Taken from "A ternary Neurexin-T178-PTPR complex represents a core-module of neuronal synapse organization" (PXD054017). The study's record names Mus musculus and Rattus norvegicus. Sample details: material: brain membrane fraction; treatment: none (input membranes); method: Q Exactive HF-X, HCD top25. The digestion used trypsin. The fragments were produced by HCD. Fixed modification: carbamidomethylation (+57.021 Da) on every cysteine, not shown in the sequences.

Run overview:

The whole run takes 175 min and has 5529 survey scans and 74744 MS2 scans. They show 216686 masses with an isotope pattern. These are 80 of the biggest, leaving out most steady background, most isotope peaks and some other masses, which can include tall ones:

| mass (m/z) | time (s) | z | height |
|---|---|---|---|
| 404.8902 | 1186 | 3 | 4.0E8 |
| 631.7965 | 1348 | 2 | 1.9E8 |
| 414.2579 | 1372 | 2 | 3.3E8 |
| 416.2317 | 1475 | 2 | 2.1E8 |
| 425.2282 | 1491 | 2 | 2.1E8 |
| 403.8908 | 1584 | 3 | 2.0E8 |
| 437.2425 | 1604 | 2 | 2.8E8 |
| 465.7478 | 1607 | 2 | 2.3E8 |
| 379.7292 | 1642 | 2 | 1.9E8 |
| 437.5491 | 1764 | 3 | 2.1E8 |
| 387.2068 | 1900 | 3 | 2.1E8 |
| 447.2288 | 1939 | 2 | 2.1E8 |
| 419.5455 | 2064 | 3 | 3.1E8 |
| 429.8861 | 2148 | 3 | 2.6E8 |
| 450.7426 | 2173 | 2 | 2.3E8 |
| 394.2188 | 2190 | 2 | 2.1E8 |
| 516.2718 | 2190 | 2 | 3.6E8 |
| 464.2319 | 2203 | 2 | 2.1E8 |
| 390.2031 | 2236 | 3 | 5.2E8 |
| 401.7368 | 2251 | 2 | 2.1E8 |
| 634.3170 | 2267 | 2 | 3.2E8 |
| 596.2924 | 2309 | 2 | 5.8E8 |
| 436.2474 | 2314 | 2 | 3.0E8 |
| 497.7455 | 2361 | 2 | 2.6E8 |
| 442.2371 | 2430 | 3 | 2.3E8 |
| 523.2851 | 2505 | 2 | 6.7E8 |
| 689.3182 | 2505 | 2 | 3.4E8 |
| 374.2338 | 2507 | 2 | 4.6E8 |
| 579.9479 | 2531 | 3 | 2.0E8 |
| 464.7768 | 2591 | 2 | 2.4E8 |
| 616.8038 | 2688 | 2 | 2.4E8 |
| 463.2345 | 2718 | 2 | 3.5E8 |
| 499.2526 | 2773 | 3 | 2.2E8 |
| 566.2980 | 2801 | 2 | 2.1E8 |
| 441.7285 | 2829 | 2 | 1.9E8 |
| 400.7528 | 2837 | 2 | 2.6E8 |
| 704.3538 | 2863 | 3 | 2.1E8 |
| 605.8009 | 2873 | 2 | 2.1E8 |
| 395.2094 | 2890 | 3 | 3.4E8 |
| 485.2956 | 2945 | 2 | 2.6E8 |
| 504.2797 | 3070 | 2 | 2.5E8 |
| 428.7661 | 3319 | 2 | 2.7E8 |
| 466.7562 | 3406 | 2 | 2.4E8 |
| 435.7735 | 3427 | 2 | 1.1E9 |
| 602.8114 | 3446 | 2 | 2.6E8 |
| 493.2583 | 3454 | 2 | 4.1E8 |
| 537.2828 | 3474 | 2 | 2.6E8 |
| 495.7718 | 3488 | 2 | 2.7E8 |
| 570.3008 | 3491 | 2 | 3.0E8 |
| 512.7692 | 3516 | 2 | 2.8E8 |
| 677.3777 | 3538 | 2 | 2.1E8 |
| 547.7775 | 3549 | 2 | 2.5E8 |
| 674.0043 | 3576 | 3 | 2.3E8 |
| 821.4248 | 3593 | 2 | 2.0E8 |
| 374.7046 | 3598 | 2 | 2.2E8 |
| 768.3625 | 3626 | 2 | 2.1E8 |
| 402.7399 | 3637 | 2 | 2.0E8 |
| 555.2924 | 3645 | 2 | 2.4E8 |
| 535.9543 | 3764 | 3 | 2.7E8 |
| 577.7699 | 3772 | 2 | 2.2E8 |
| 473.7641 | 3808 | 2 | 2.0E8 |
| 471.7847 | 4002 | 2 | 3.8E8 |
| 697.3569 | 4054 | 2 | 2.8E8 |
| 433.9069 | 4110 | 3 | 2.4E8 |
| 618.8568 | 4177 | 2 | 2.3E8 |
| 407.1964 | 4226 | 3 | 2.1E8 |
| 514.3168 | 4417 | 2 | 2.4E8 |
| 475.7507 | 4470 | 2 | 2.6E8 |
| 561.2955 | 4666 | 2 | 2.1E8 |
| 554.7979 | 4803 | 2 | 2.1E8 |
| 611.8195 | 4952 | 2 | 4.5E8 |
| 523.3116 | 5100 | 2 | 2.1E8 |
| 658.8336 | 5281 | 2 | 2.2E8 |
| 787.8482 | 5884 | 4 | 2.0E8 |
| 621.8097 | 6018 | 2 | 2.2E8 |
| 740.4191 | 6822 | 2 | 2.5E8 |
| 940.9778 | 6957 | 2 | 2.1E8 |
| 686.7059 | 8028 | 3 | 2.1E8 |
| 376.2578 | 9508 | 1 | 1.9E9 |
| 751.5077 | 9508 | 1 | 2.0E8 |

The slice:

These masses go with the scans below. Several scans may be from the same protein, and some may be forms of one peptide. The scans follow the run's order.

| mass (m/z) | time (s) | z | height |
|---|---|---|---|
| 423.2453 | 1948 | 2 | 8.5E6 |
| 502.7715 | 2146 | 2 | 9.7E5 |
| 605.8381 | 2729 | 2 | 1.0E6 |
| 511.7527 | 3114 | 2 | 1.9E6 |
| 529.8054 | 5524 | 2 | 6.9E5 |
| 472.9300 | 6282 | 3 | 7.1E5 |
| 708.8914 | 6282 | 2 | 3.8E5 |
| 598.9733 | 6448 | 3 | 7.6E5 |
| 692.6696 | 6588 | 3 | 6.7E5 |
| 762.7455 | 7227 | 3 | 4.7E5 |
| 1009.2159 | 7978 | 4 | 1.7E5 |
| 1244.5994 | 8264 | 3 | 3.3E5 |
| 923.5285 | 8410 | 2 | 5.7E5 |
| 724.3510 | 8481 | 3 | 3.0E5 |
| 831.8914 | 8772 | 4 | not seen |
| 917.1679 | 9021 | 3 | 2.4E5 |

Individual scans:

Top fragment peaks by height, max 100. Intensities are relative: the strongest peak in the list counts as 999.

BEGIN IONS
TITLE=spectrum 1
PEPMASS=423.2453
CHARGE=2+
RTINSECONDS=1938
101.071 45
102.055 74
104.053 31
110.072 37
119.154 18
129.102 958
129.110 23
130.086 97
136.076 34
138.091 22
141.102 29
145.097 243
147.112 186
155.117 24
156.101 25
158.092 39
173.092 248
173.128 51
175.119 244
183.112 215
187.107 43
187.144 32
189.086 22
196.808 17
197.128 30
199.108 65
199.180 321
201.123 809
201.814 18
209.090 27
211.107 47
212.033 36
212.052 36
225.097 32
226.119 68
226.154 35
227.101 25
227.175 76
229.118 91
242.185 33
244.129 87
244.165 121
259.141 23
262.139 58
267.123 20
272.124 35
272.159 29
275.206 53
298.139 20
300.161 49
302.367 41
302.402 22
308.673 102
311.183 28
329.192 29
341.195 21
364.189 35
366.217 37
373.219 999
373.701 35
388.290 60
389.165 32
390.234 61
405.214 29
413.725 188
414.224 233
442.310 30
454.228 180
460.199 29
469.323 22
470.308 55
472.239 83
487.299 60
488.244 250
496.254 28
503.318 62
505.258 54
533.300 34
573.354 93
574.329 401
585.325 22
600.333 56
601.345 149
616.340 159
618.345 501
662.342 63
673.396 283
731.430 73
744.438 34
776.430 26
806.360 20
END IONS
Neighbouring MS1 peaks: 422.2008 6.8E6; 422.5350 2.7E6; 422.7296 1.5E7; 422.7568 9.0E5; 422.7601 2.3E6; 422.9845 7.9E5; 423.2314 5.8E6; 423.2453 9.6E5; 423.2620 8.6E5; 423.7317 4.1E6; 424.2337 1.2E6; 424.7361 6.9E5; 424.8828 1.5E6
Candidate peptides: unknown

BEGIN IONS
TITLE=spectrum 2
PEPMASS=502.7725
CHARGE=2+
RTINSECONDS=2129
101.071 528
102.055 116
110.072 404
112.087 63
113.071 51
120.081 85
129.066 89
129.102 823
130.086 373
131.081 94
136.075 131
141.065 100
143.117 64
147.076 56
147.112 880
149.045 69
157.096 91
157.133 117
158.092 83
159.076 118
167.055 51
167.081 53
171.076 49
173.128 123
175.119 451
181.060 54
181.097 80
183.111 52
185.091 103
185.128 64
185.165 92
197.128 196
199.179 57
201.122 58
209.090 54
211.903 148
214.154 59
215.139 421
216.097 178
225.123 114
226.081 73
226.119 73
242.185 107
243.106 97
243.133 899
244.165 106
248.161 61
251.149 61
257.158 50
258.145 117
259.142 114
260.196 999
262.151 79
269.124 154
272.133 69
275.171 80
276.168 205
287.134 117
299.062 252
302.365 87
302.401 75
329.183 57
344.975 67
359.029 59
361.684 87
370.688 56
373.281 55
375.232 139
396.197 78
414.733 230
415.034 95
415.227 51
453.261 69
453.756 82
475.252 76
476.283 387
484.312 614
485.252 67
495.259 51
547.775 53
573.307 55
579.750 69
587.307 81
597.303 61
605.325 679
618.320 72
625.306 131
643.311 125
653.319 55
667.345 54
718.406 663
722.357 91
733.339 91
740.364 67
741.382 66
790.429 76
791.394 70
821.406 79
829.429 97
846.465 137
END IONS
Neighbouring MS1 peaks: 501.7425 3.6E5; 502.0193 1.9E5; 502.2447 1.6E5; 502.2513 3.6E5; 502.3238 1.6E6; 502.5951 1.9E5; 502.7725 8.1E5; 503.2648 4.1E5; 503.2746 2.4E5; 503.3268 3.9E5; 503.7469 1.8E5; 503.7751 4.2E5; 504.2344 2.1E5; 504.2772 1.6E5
Candidate peptides:
  ASQLETVTR (firm)
Assigned peaks: 101.071 imm Q | 102.055 imm E | 112.087 imm R-NH3 | 131.081 a2 | 141.065 b2-H2O | 158.092 y1-NH3 | 159.076 b2 | 175.119 y1 | 259.142 a3 | 269.124 b3-H2O | 276.168 y2 | 287.134 b3 | 329.183 SQL internal | 375.232 y3 | 414.733 y7-H2O(2+) | 415.227 y7-NH3(2+) | 476.283 y4 | 605.325 y5 | 718.406 y6 | 846.465 y7

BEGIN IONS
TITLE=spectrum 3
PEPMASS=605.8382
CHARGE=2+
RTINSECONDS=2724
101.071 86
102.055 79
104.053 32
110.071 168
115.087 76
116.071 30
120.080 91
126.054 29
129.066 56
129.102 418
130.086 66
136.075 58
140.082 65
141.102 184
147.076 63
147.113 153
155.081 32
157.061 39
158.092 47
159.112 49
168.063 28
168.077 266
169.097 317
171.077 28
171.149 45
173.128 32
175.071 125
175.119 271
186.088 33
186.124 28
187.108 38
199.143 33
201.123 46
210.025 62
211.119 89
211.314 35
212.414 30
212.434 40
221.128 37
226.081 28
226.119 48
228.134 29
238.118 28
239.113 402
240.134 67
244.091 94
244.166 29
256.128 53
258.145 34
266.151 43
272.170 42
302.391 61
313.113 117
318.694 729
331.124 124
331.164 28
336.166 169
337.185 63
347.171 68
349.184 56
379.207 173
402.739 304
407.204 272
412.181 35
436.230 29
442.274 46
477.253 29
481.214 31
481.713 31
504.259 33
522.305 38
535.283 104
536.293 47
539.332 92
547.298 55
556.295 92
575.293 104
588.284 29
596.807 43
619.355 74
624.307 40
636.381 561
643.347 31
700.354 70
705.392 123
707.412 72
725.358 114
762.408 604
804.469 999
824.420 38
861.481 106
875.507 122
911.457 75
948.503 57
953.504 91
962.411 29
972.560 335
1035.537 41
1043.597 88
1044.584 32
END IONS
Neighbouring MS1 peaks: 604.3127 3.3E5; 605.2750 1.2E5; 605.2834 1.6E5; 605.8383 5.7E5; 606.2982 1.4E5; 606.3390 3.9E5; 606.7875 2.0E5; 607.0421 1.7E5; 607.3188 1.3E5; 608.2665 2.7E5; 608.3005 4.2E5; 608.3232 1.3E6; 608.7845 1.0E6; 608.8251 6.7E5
Candidate peptides: unknown

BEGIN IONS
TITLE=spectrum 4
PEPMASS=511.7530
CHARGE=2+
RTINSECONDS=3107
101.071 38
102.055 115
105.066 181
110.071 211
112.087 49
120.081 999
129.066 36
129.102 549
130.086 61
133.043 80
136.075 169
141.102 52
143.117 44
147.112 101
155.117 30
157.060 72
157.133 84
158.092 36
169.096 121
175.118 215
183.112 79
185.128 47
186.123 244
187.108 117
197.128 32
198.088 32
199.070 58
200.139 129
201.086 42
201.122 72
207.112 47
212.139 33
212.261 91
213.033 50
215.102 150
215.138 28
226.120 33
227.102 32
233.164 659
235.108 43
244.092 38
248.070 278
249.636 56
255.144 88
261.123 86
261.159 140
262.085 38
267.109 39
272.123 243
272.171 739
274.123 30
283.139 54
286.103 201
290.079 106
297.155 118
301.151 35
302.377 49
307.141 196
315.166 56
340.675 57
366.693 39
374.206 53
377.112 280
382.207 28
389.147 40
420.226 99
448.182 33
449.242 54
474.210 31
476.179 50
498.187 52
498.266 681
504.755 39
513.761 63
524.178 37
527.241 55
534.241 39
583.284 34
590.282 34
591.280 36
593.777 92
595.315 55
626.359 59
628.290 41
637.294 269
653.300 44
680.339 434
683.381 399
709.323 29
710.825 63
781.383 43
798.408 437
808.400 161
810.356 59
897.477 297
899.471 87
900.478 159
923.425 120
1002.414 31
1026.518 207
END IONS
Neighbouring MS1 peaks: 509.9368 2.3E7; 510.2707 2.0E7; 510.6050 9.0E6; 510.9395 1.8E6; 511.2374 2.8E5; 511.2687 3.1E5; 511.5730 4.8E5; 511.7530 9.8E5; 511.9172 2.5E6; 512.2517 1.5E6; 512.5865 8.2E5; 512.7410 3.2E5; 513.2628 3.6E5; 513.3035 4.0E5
Candidate peptides:
  VDGAPYLCK (firm)
Assigned peaks: 129.102 y1-H2O | 130.086 y1-NH3 | 133.043 imm C(cam) | 136.075 imm Y | 147.112 y1 | 187.108 a2 | 215.102 b2 | 272.123 b3 | 307.141 y2 | 340.675 y5(2+) | 420.226 y3 | 583.284 y4 | 680.339 y5 | 808.400 y7 | 923.425 y8

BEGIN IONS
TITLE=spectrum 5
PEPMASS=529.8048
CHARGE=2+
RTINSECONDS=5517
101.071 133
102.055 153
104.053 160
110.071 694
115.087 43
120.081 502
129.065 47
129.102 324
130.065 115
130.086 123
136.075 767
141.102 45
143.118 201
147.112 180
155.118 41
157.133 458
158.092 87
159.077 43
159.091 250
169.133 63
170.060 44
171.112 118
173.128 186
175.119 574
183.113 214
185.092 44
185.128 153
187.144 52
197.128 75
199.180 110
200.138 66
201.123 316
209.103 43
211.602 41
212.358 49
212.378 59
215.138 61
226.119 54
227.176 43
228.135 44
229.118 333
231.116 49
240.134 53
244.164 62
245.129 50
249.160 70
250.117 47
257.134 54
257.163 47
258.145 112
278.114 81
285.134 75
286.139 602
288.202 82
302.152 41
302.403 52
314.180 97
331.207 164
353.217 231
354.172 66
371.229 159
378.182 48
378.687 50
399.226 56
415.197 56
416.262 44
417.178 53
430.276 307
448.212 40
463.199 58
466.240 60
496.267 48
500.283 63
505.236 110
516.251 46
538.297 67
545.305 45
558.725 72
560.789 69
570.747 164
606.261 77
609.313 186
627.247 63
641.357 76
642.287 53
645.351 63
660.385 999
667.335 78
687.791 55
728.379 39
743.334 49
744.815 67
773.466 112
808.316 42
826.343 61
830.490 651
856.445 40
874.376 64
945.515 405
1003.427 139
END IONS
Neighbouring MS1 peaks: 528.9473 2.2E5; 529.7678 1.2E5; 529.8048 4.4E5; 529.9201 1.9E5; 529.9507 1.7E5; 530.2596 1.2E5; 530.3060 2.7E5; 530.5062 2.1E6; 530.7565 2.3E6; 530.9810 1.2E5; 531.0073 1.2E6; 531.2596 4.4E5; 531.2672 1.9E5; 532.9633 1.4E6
Candidate peptides:
  LDGLMVVGVR (firm)
Assigned peaks: 104.053 imm M | 158.092 y1-NH3 | 175.119 y1 | 201.123 a2 | 229.118 b2 | 257.163 y2-NH3 | 258.145 a3 | 286.139 b3 | 302.152 GLM internal | 314.180 y3-NH3 | 331.207 y3 | 371.229 a4 | 399.226 b4 | 417.178 DGLM internal | 430.276 y4 | 660.385 y6 | 773.466 y7 | 830.490 y8 | 945.515 y9
Likely co-fragmented peptide: AIIGLYNYAHEMTHGASDR [z=4] - 185.128 b2 | 448.212 y4 | 505.236 y5 | 642.287 y6 | 743.334 y7 | 874.376 y8 | 1003.427 y9

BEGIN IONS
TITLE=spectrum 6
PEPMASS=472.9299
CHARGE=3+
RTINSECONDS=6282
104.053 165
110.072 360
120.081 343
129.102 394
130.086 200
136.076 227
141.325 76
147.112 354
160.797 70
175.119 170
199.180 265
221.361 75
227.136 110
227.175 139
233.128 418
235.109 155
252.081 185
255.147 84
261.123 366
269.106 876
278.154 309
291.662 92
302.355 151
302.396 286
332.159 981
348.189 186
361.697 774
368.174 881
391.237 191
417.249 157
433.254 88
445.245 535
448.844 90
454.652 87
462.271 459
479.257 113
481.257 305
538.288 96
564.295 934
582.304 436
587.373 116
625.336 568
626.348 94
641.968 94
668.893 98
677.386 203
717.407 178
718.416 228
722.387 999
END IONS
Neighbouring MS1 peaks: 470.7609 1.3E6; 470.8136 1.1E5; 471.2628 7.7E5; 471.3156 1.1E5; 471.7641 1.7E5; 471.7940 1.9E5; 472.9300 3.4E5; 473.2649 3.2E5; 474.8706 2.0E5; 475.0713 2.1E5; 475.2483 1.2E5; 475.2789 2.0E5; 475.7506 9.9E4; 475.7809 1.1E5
Candidate peptides:
  MHVITIPYALMK (firm)
Assigned peaks: 104.053 imm M | 110.072 imm H | 129.102 y1-H2O | 130.086 y1-NH3 | 136.076 imm Y | 147.112 y1 | 235.109 YA internal | 261.123 y2-NH3 | 269.106 b2 | 278.154 y2 | 332.159 PYA internal | 348.189 YAL internal | 361.697 y6(2+) | 368.174 b3 | 391.237 y3 | 445.245 y4-NH3 | 462.271 y4 | 481.257 b4 | 564.295 b5-H2O | 582.304 b5 | 625.336 y5 | 626.348 y5 M+1 | 677.386 b6-H2O | 722.387 y6

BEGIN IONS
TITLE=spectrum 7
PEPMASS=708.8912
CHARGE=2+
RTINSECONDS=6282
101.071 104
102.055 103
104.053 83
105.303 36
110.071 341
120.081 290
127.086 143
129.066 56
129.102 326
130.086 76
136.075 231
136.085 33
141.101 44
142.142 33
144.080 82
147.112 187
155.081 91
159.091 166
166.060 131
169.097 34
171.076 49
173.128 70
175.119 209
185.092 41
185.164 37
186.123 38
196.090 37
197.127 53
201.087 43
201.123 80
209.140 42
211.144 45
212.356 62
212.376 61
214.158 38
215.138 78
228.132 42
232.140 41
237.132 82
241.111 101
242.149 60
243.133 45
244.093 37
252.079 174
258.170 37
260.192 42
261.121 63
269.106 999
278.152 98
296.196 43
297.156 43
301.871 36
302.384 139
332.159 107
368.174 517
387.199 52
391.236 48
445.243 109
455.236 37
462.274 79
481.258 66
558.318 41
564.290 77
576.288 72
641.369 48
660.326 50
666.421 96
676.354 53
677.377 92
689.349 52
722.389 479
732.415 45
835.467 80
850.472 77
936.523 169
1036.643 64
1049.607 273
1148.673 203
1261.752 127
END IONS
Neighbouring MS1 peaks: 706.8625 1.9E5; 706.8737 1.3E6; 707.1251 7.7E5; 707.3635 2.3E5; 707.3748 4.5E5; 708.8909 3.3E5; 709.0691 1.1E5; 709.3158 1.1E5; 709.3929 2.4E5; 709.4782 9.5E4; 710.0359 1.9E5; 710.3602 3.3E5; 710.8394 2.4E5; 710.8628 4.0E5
Same neutral mass as scan 6, in a different charge state and at about the same time. The peaks in common include that scan's b2, b3, b4, y1, y2, y3, y4 and y6.
Candidate peptides:
  MHVITIPYALMK (firm)
Assigned peaks: 104.053 imm M | 110.071 imm H | 129.102 y1-H2O | 130.086 y1-NH3 | 136.075 imm Y | 147.112 y1 | 197.127 IT-H2O internal | 209.140 HV-CO internal | 211.144 IP internal | 215.138 IT internal | 237.132 HV internal | 241.111 a2 | 261.121 PY internal | 269.106 b2 | 278.152 y2 | 332.159 PYA internal | 368.174 b3 | 391.236 y3 | 445.243 y4-NH3 | 462.274 y4 | 481.258 b4 | 564.290 b5-H2O | 576.288 PYALM internal | 677.377 b6-H2O | 722.389 y6 | 835.467 y7 | 936.523 y8 | 1049.607 y9 | 1148.673 y10

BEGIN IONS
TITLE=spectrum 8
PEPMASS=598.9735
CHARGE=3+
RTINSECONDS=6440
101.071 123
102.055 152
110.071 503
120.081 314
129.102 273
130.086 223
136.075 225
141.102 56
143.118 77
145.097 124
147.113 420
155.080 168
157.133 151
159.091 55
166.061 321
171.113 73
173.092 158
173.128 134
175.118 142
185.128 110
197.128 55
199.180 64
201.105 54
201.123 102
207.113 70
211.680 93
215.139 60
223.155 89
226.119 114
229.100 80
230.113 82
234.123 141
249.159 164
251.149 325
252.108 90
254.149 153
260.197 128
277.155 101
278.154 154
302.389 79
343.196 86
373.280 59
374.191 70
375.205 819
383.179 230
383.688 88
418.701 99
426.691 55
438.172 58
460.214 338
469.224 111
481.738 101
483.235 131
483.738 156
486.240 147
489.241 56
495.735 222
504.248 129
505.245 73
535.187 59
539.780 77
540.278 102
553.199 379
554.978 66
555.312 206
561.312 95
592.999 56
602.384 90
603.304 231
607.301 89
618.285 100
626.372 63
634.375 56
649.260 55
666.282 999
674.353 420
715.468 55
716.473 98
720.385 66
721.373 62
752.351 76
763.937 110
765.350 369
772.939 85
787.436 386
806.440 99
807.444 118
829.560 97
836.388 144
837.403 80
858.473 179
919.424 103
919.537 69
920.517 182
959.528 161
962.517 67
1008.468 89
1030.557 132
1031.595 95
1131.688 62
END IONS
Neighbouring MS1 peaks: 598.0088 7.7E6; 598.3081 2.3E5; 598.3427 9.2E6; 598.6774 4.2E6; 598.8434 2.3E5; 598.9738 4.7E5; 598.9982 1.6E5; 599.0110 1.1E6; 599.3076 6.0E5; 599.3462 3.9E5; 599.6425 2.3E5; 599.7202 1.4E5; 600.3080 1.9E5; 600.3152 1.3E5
Candidate peptides:
  HNADDIVATALAVEPMK (firm)
Assigned peaks: 102.055 imm E | 110.071 imm H | 129.102 y1-H2O | 130.086 y1-NH3 | 143.118 VA-CO internal | 145.097 AT-CO internal | 147.113 y1 | 155.080 AT-H2O internal | 157.133 AL-CO internal | 171.113 VA internal | 173.092 AT internal | 185.128 AL internal | 201.105 PM-CO internal | 229.100 PM internal | 252.108 b2 | 278.154 y2 | 343.196 VATA internal | 375.205 y3 | 383.179 b7(2+) | 383.688 b7(2+) M+1 | 418.701 b8(2+) | 438.172 b4 | 460.214 b9-H2O(2+) | 469.224 b9(2+) | 486.240 y4-H2O | 495.735 b10-H2O(2+) | 504.248 y4 | 505.245 y4 M+1 | 535.187 b5-H2O | 553.199 b5 | 649.260 b6-NH3 | 666.282 b6 | 674.353 y6 | 765.350 b7 | 787.436 y7 | 836.388 b8 | 837.403 b8 M+1 | 858.473 y8 | 919.424 b9-H2O | 959.528 y9 | 1008.468 b10 | 1030.557 y10

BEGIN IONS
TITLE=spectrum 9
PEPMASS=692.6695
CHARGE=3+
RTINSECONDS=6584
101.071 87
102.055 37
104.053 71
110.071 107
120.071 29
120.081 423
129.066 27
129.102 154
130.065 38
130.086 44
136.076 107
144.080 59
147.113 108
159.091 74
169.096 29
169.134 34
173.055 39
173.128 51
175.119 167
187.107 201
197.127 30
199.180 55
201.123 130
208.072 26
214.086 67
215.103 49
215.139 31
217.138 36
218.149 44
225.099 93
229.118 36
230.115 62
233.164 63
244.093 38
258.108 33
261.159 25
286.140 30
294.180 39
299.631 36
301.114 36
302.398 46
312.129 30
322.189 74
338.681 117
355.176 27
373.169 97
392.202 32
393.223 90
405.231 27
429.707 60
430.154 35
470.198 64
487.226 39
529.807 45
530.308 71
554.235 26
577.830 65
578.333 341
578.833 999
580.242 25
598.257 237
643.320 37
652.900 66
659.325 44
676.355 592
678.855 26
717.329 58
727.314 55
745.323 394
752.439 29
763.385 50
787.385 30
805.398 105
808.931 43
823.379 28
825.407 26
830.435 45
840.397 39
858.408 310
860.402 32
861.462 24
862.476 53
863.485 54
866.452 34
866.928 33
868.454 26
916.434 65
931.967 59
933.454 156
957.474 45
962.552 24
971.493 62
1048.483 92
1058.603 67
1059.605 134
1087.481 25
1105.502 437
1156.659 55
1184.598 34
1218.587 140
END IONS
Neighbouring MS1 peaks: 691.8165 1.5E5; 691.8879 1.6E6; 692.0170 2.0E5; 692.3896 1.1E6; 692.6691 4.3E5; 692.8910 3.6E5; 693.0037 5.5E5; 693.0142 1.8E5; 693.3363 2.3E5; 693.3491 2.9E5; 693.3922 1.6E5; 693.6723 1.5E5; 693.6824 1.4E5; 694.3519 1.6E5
Candidate peptides:
  SHSSAQFLIGDQEPWAFR (firm)
Assigned peaks: 101.071 imm Q | 102.055 imm E | 110.071 imm H | 120.081 imm F | 159.091 imm W | 173.055 GD internal | 175.119 y1 | 225.099 b2 | 230.115 QE-CO internal | 233.164 FL-CO internal | 244.093 DQ internal | 258.108 QE internal | 261.159 FL internal | 286.140 IGD internal | 299.631 b6(2+) | 301.114 GDQ internal | 312.129 b3 | 322.189 y2 | 338.681 y5(2+) | 355.176 PWA internal | 373.169 b7(2+) | 393.223 y3 | 429.707 b8(2+) | 430.154 GDQE internal | 470.198 b5 | 580.242 b6-H2O | 598.257 b6 | 659.325 y5-NH3 | 676.355 y5 | 717.329 a7 | 727.314 b7-H2O | 745.323 b7 | 787.385 y6-H2O | 805.398 y6 | 840.397 b8-H2O | 858.408 b8 | 916.434 y7-NH3 | 933.454 y7 | 971.493 b9 | 1048.483 y8 | 1105.502 y9 | 1218.587 y10

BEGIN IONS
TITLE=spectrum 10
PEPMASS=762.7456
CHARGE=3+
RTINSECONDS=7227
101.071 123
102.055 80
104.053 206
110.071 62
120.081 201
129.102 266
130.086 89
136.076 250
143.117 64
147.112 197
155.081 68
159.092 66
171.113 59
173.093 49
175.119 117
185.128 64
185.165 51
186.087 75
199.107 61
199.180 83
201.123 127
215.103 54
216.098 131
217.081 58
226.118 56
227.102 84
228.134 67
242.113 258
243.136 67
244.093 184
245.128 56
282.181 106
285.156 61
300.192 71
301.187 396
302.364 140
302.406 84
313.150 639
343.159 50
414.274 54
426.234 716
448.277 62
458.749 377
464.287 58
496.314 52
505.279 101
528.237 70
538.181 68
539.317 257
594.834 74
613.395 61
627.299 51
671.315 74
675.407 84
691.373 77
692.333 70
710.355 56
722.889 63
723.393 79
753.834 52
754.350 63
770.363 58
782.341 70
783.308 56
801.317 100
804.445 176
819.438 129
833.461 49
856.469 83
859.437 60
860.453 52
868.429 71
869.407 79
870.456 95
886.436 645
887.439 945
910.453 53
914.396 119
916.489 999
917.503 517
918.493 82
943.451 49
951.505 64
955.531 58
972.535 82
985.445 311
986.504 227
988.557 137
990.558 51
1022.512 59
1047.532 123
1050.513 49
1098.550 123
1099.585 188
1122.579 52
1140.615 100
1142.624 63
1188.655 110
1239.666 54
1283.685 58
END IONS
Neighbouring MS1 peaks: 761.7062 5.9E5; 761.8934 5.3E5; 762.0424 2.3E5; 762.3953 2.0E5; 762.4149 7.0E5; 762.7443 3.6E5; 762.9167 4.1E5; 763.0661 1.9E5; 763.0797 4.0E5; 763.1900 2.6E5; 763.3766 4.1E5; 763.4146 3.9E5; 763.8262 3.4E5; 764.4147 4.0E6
Candidate peptides:
  LSVLTVQDVGQVMPGASVCVVK (firm)
Assigned peaks: 101.071 imm Q | 104.053 imm M | 129.102 y1-H2O | 130.086 y1-NH3 | 147.112 y1 | 201.123 b2 | 216.098 GAS internal | 226.118 PGA internal | 282.181 b3-H2O | 285.156 VGQ internal | 300.192 b3 | 313.150 PGAS internal | 343.159 VQD internal | 458.749 y9(2+) | 496.314 b5-H2O | 505.279 y4 | 613.395 b6 | 691.373 y6 | 819.438 y8 | 856.469 b8 | 916.489 y9 | 917.503 y9 M+1 | 918.493 y9 M+2 | 955.531 b9 | 1047.532 y10 | 1140.615 b11

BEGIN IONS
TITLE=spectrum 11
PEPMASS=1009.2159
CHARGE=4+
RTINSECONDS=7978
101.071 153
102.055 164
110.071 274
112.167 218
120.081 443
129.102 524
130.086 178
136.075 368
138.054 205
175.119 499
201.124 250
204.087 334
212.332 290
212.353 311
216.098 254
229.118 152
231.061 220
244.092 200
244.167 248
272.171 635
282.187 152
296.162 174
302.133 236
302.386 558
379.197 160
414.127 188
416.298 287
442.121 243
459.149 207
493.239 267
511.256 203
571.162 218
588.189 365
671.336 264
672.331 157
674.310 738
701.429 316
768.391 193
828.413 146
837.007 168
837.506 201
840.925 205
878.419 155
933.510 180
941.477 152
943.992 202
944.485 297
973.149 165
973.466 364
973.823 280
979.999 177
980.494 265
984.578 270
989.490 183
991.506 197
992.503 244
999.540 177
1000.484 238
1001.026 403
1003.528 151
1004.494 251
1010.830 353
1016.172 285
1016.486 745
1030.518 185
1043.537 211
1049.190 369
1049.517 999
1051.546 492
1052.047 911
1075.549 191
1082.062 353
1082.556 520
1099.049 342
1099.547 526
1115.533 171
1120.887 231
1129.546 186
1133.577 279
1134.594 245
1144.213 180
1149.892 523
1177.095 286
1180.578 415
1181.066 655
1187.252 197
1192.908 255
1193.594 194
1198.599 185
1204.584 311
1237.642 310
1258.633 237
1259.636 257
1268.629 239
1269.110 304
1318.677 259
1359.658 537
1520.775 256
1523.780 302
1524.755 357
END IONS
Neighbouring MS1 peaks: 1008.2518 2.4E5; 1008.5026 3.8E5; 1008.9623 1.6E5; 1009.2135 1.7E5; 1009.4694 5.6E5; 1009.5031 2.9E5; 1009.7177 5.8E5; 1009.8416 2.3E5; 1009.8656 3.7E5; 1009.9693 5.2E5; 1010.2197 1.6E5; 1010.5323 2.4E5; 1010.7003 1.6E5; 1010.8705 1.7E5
Candidate peptides:
  DDNNESDVVESLDEIYHTGTFAQIHEMQDLGDKLR (firm)
Assigned peaks: 101.071 imm Q | 102.055 imm E | 110.071 imm H | 120.081 imm F | 136.075 imm Y | 175.119 y1 | 231.061 b2 | 302.133 SDV internal | 416.298 y3 | 442.121 b4-NH3 | 459.149 b4 | 571.162 b5-NH3 | 588.189 b5 | 671.336 y11(2+) | 701.429 y6 | 973.149 y25(3+) | 979.999 y17(2+) | 980.494 y17(2+) M+1 | 1016.172 y26(3+) | 1030.518 y18(2+) | 1049.190 y27(3+) | 1049.517 y27(3+) M+1 | 1075.549 y9 | 1099.049 y19(2+) | 1099.547 y19(2+) M+1 | 1180.578 y20(2+) | 1181.066 y20(2+) M+1 | 1204.584 y10 | 1268.629 y33(3+) | 1523.780 y26(2+)

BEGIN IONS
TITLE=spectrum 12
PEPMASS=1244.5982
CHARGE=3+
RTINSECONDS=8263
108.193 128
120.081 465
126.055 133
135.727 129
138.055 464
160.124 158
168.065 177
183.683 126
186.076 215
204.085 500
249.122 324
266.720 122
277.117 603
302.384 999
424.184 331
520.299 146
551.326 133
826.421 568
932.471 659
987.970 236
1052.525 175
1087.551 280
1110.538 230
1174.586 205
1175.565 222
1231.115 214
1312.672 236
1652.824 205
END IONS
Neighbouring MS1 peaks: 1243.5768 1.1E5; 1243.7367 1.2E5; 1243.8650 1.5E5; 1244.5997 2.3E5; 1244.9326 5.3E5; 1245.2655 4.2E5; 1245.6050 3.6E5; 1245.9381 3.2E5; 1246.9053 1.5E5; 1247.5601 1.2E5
Candidate peptides:
  EFFVDDFEELLEVQQPDPNQPKPEGDQMAVLK (good)
Assigned peaks: 120.081 imm F | 249.122 a2 | 277.117 b2 | 424.184 b3 | 826.421 y15(2+) | 932.471 y17(2+) | 987.970 y18-NH3(2+) | 1087.551 y10 | 1174.586 y21(2+) | 1231.115 y22(2+) | 1312.672 y12

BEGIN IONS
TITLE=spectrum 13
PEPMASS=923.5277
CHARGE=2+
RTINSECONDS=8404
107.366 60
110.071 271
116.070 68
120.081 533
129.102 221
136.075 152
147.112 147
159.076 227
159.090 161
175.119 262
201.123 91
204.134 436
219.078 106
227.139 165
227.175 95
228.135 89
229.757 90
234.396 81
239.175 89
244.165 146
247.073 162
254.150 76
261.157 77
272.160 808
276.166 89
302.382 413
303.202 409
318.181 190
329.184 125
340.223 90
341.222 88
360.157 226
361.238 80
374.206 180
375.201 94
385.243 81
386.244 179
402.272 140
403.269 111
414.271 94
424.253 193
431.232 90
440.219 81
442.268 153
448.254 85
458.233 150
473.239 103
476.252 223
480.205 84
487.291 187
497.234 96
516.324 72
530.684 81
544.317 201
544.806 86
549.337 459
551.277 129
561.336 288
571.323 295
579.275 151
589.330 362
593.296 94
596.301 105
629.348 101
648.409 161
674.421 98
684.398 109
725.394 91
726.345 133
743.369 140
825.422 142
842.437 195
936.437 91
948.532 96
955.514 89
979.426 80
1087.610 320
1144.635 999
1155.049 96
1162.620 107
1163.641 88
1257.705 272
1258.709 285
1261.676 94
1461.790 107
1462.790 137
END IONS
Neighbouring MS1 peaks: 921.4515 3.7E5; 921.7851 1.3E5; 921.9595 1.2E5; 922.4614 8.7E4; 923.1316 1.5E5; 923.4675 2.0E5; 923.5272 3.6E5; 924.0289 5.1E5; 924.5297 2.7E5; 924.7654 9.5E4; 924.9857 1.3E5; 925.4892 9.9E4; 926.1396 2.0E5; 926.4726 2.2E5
Candidate peptides:
  TGLLGFIGPDNLVFVVGK (firm)
Assigned peaks: 120.081 imm F | 129.102 y1-H2O | 147.112 y1 | 159.076 b2 | 204.134 y2 | 227.175 LL internal | 228.135 NL internal | 244.165 a3 | 254.150 b3-H2O | 261.157 FI internal | 272.160 b3 | 303.202 y3 | 318.181 LGF internal | 341.222 GLLG internal | 375.201 GFIG internal | 385.243 b4 | 402.272 y4 | 414.271 a5 | 424.253 b5-H2O | 440.219 PDNL internal | 442.268 b5 | 544.317 y10(2+) | 549.337 y5 | 561.336 a6 | 571.323 b6-H2O | 589.330 b6 | 648.409 y6 | 684.398 b7-H2O | 1087.610 y10 | 1144.635 y11 | 1257.705 y12 | 1258.709 y12 M+1 | 1461.790 y14 | 1462.790 y14 M+1

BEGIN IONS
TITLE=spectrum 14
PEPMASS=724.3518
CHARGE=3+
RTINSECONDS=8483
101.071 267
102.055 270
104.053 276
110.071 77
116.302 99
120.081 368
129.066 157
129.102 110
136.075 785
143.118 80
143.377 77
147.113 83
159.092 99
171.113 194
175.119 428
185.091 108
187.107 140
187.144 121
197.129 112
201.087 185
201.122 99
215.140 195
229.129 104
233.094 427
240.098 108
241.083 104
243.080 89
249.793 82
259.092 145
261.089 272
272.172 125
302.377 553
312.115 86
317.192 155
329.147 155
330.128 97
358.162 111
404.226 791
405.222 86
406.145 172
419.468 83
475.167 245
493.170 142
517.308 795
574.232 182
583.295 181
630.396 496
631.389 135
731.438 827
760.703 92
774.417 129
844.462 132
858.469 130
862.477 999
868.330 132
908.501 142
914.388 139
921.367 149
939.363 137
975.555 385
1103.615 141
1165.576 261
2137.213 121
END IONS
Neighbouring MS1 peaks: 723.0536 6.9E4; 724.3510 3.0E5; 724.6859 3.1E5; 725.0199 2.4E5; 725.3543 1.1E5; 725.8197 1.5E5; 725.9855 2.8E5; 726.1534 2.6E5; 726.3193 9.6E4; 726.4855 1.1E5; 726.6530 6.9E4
Candidate peptides:
  EMYSVEEAEQLMTLISAAR (firm)
Assigned peaks: 101.071 imm Q | 102.055 a1 | 104.053 imm M | 136.075 imm Y | 175.119 y1 | 187.107 SV internal | 187.144 TL-CO internal | 197.129 TL-H2O internal | 201.087 EA internal | 201.122 IS internal | 215.140 TL internal | 229.129 y2-NH3 | 233.094 a2 | 241.083 EE-H2O internal | 243.080 b2-H2O | 259.092 EE internal | 261.089 b2 | 312.115 EEA-H2O internal | 317.192 y3 | 329.147 AEQ internal | 330.128 EEA internal | 358.162 VEE internal | 404.226 y4 | 405.222 y4 M+1 | 406.145 b3-H2O | 493.170 b4-H2O | 517.308 y5 | 583.295 y16(3+) | 630.396 y6 | 631.389 y6 M+1 | 731.438 y7 | 844.462 y8-H2O | 862.477 y8 | 868.330 b7 | 921.367 b8-H2O | 939.363 b8 | 975.555 y9 | 1103.615 y10

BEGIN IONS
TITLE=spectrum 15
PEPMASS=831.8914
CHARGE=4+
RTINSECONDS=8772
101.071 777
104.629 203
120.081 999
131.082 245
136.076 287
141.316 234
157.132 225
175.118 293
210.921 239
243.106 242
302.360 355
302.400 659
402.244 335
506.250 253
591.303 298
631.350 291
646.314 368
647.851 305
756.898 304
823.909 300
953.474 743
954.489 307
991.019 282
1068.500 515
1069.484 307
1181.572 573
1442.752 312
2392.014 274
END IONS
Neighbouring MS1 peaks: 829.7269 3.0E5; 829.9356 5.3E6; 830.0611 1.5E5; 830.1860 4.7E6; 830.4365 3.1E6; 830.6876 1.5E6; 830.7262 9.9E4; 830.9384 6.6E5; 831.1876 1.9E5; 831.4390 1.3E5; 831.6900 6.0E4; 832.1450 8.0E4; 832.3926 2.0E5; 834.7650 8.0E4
Candidate peptides:
  ASQFTGYAQHDAQEFMAFLLDGLHEDLNR (good)
Assigned peaks: 101.071 imm Q | 120.081 imm F | 131.082 a2 | 136.076 imm Y | 175.118 y1 | 402.244 y3 | 591.303 y10(2+) | 646.314 y5 | 756.898 y13(2+) | 953.474 y8 | 954.489 y8 M+1 | 1068.500 y9 | 1181.572 y10

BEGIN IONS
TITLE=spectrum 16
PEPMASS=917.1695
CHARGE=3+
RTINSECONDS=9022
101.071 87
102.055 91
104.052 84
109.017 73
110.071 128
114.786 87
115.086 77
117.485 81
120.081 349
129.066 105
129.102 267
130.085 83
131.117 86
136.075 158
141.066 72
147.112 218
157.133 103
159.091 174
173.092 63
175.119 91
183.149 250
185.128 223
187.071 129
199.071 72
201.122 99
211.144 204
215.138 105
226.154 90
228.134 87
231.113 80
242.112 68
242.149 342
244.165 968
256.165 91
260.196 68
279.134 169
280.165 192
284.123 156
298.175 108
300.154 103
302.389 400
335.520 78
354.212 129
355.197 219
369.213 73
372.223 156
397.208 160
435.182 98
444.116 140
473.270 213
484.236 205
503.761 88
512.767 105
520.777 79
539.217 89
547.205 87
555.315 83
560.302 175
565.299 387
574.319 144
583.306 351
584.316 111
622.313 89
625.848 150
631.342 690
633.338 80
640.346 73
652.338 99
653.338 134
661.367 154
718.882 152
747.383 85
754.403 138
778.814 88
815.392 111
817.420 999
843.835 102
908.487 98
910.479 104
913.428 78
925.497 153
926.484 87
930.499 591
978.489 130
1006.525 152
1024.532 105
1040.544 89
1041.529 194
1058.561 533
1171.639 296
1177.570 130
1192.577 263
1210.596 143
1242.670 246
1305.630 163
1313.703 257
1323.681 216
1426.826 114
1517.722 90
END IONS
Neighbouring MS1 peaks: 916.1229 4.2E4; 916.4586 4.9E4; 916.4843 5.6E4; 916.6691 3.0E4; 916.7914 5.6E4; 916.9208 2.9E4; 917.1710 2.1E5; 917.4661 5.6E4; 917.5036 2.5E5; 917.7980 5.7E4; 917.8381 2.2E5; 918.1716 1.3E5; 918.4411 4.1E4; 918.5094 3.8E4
Candidate peptides:
  GEPLSVGTN[+0.9840]GPLSLLAALQLWGTTQPK (good)
Assigned peaks: 101.071 imm Q | 102.055 imm E | 129.102 y1-H2O | 130.085 y1-NH3 | 147.112 y1 | 157.133 LA-CO internal | 159.091 imm W | 183.149 PL-CO internal | 185.128 LA internal | 187.071 b2 | 201.122 LS internal | 211.144 PL internal | 226.154 y2-H2O | 228.134 y4-H2O(2+) | 242.149 LQ internal | 244.165 y2 | 256.165 LAA internal | 280.165 PLS-H2O internal | 284.123 b3 | 298.175 PLS internal | 354.212 y3-H2O | 355.197 y3-NH3 | 369.213 a4 | 372.223 y3 | 397.208 b4 | 473.270 y4 | 484.236 b5 | 520.777 y9-H2O(2+) | 555.315 a6 | 565.299 b6-H2O | 574.319 y5 | 583.306 b6 | 584.316 b6 M+1 | 622.313 b7-H2O | 631.342 y6 | 817.420 y7 | 913.428 b10 | 930.499 y8 | 1040.544 y9-H2O | 1041.529 y9-NH3 | 1058.561 y9 | 1171.639 y10 | 1192.577 b13-H2O | 1210.596 b13 | 1242.670 y11 | 1313.703 y12 | 1323.681 b14 | 1426.826 y13

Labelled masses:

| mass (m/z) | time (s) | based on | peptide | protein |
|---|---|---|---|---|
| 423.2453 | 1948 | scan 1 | not assigned | - |
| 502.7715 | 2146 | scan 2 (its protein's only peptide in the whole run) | ASQLETVTR | Pcnx1 (rests on one peptide) |
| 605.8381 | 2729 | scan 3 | not assigned | - |
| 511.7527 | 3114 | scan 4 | VDGAPYLCK | Dip2a |
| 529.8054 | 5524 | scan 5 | LDGLMVVGVR | Dip2a |
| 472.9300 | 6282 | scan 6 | MHVITIPYALMK | Dip2a |
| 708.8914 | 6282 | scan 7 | MHVITIPYALMK | Dip2a |
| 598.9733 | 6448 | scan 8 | HNADDIVATALAVEPMK | Dip2a |
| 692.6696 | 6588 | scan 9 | SHSSAQFLIGDQEPWAFR | Oga |
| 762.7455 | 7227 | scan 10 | LSVLTVQDVGQVMPGASVCVVK | Dip2a |
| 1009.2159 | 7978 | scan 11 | DDNNESDVVESLDEIYHTGTFAQIHEMQDLGDKLR | Lonp1 |
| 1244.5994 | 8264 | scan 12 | EFFVDDFEELLEVQQPDPNQPKPEGDQMAVLK | Dip2a |
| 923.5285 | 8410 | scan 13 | TGLLGFIGPDNLVFVVGK | Dip2a |
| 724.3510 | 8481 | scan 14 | EMYSVEEAEQLMTLISAAR | Oga |
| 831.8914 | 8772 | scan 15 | ASQFTGYAQHDAQEFMAFLLDGLHEDLNR | Usp19 |
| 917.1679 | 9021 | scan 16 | GEPLSVGTN[+0.9840]GPLSLLAALQLWGTTQPK | Dip2a |

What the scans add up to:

- Scans 4, 5, 6, 7, 8, 10, 12, 13 and 16: 8 peptides of Disco-interacting protein 2 homolog A (Dip2a, Q8BWT5). These scans cover residues 242-300, 527-538, 663-693, 742-769 and 771-787 of its 1523 residues.
- Scans 9 and 14: 2 peptides of Protein O-GlcNAcase (Oga, Q9EQQ9). These scans cover residues 109-127 and 665-682 of its 916 residues.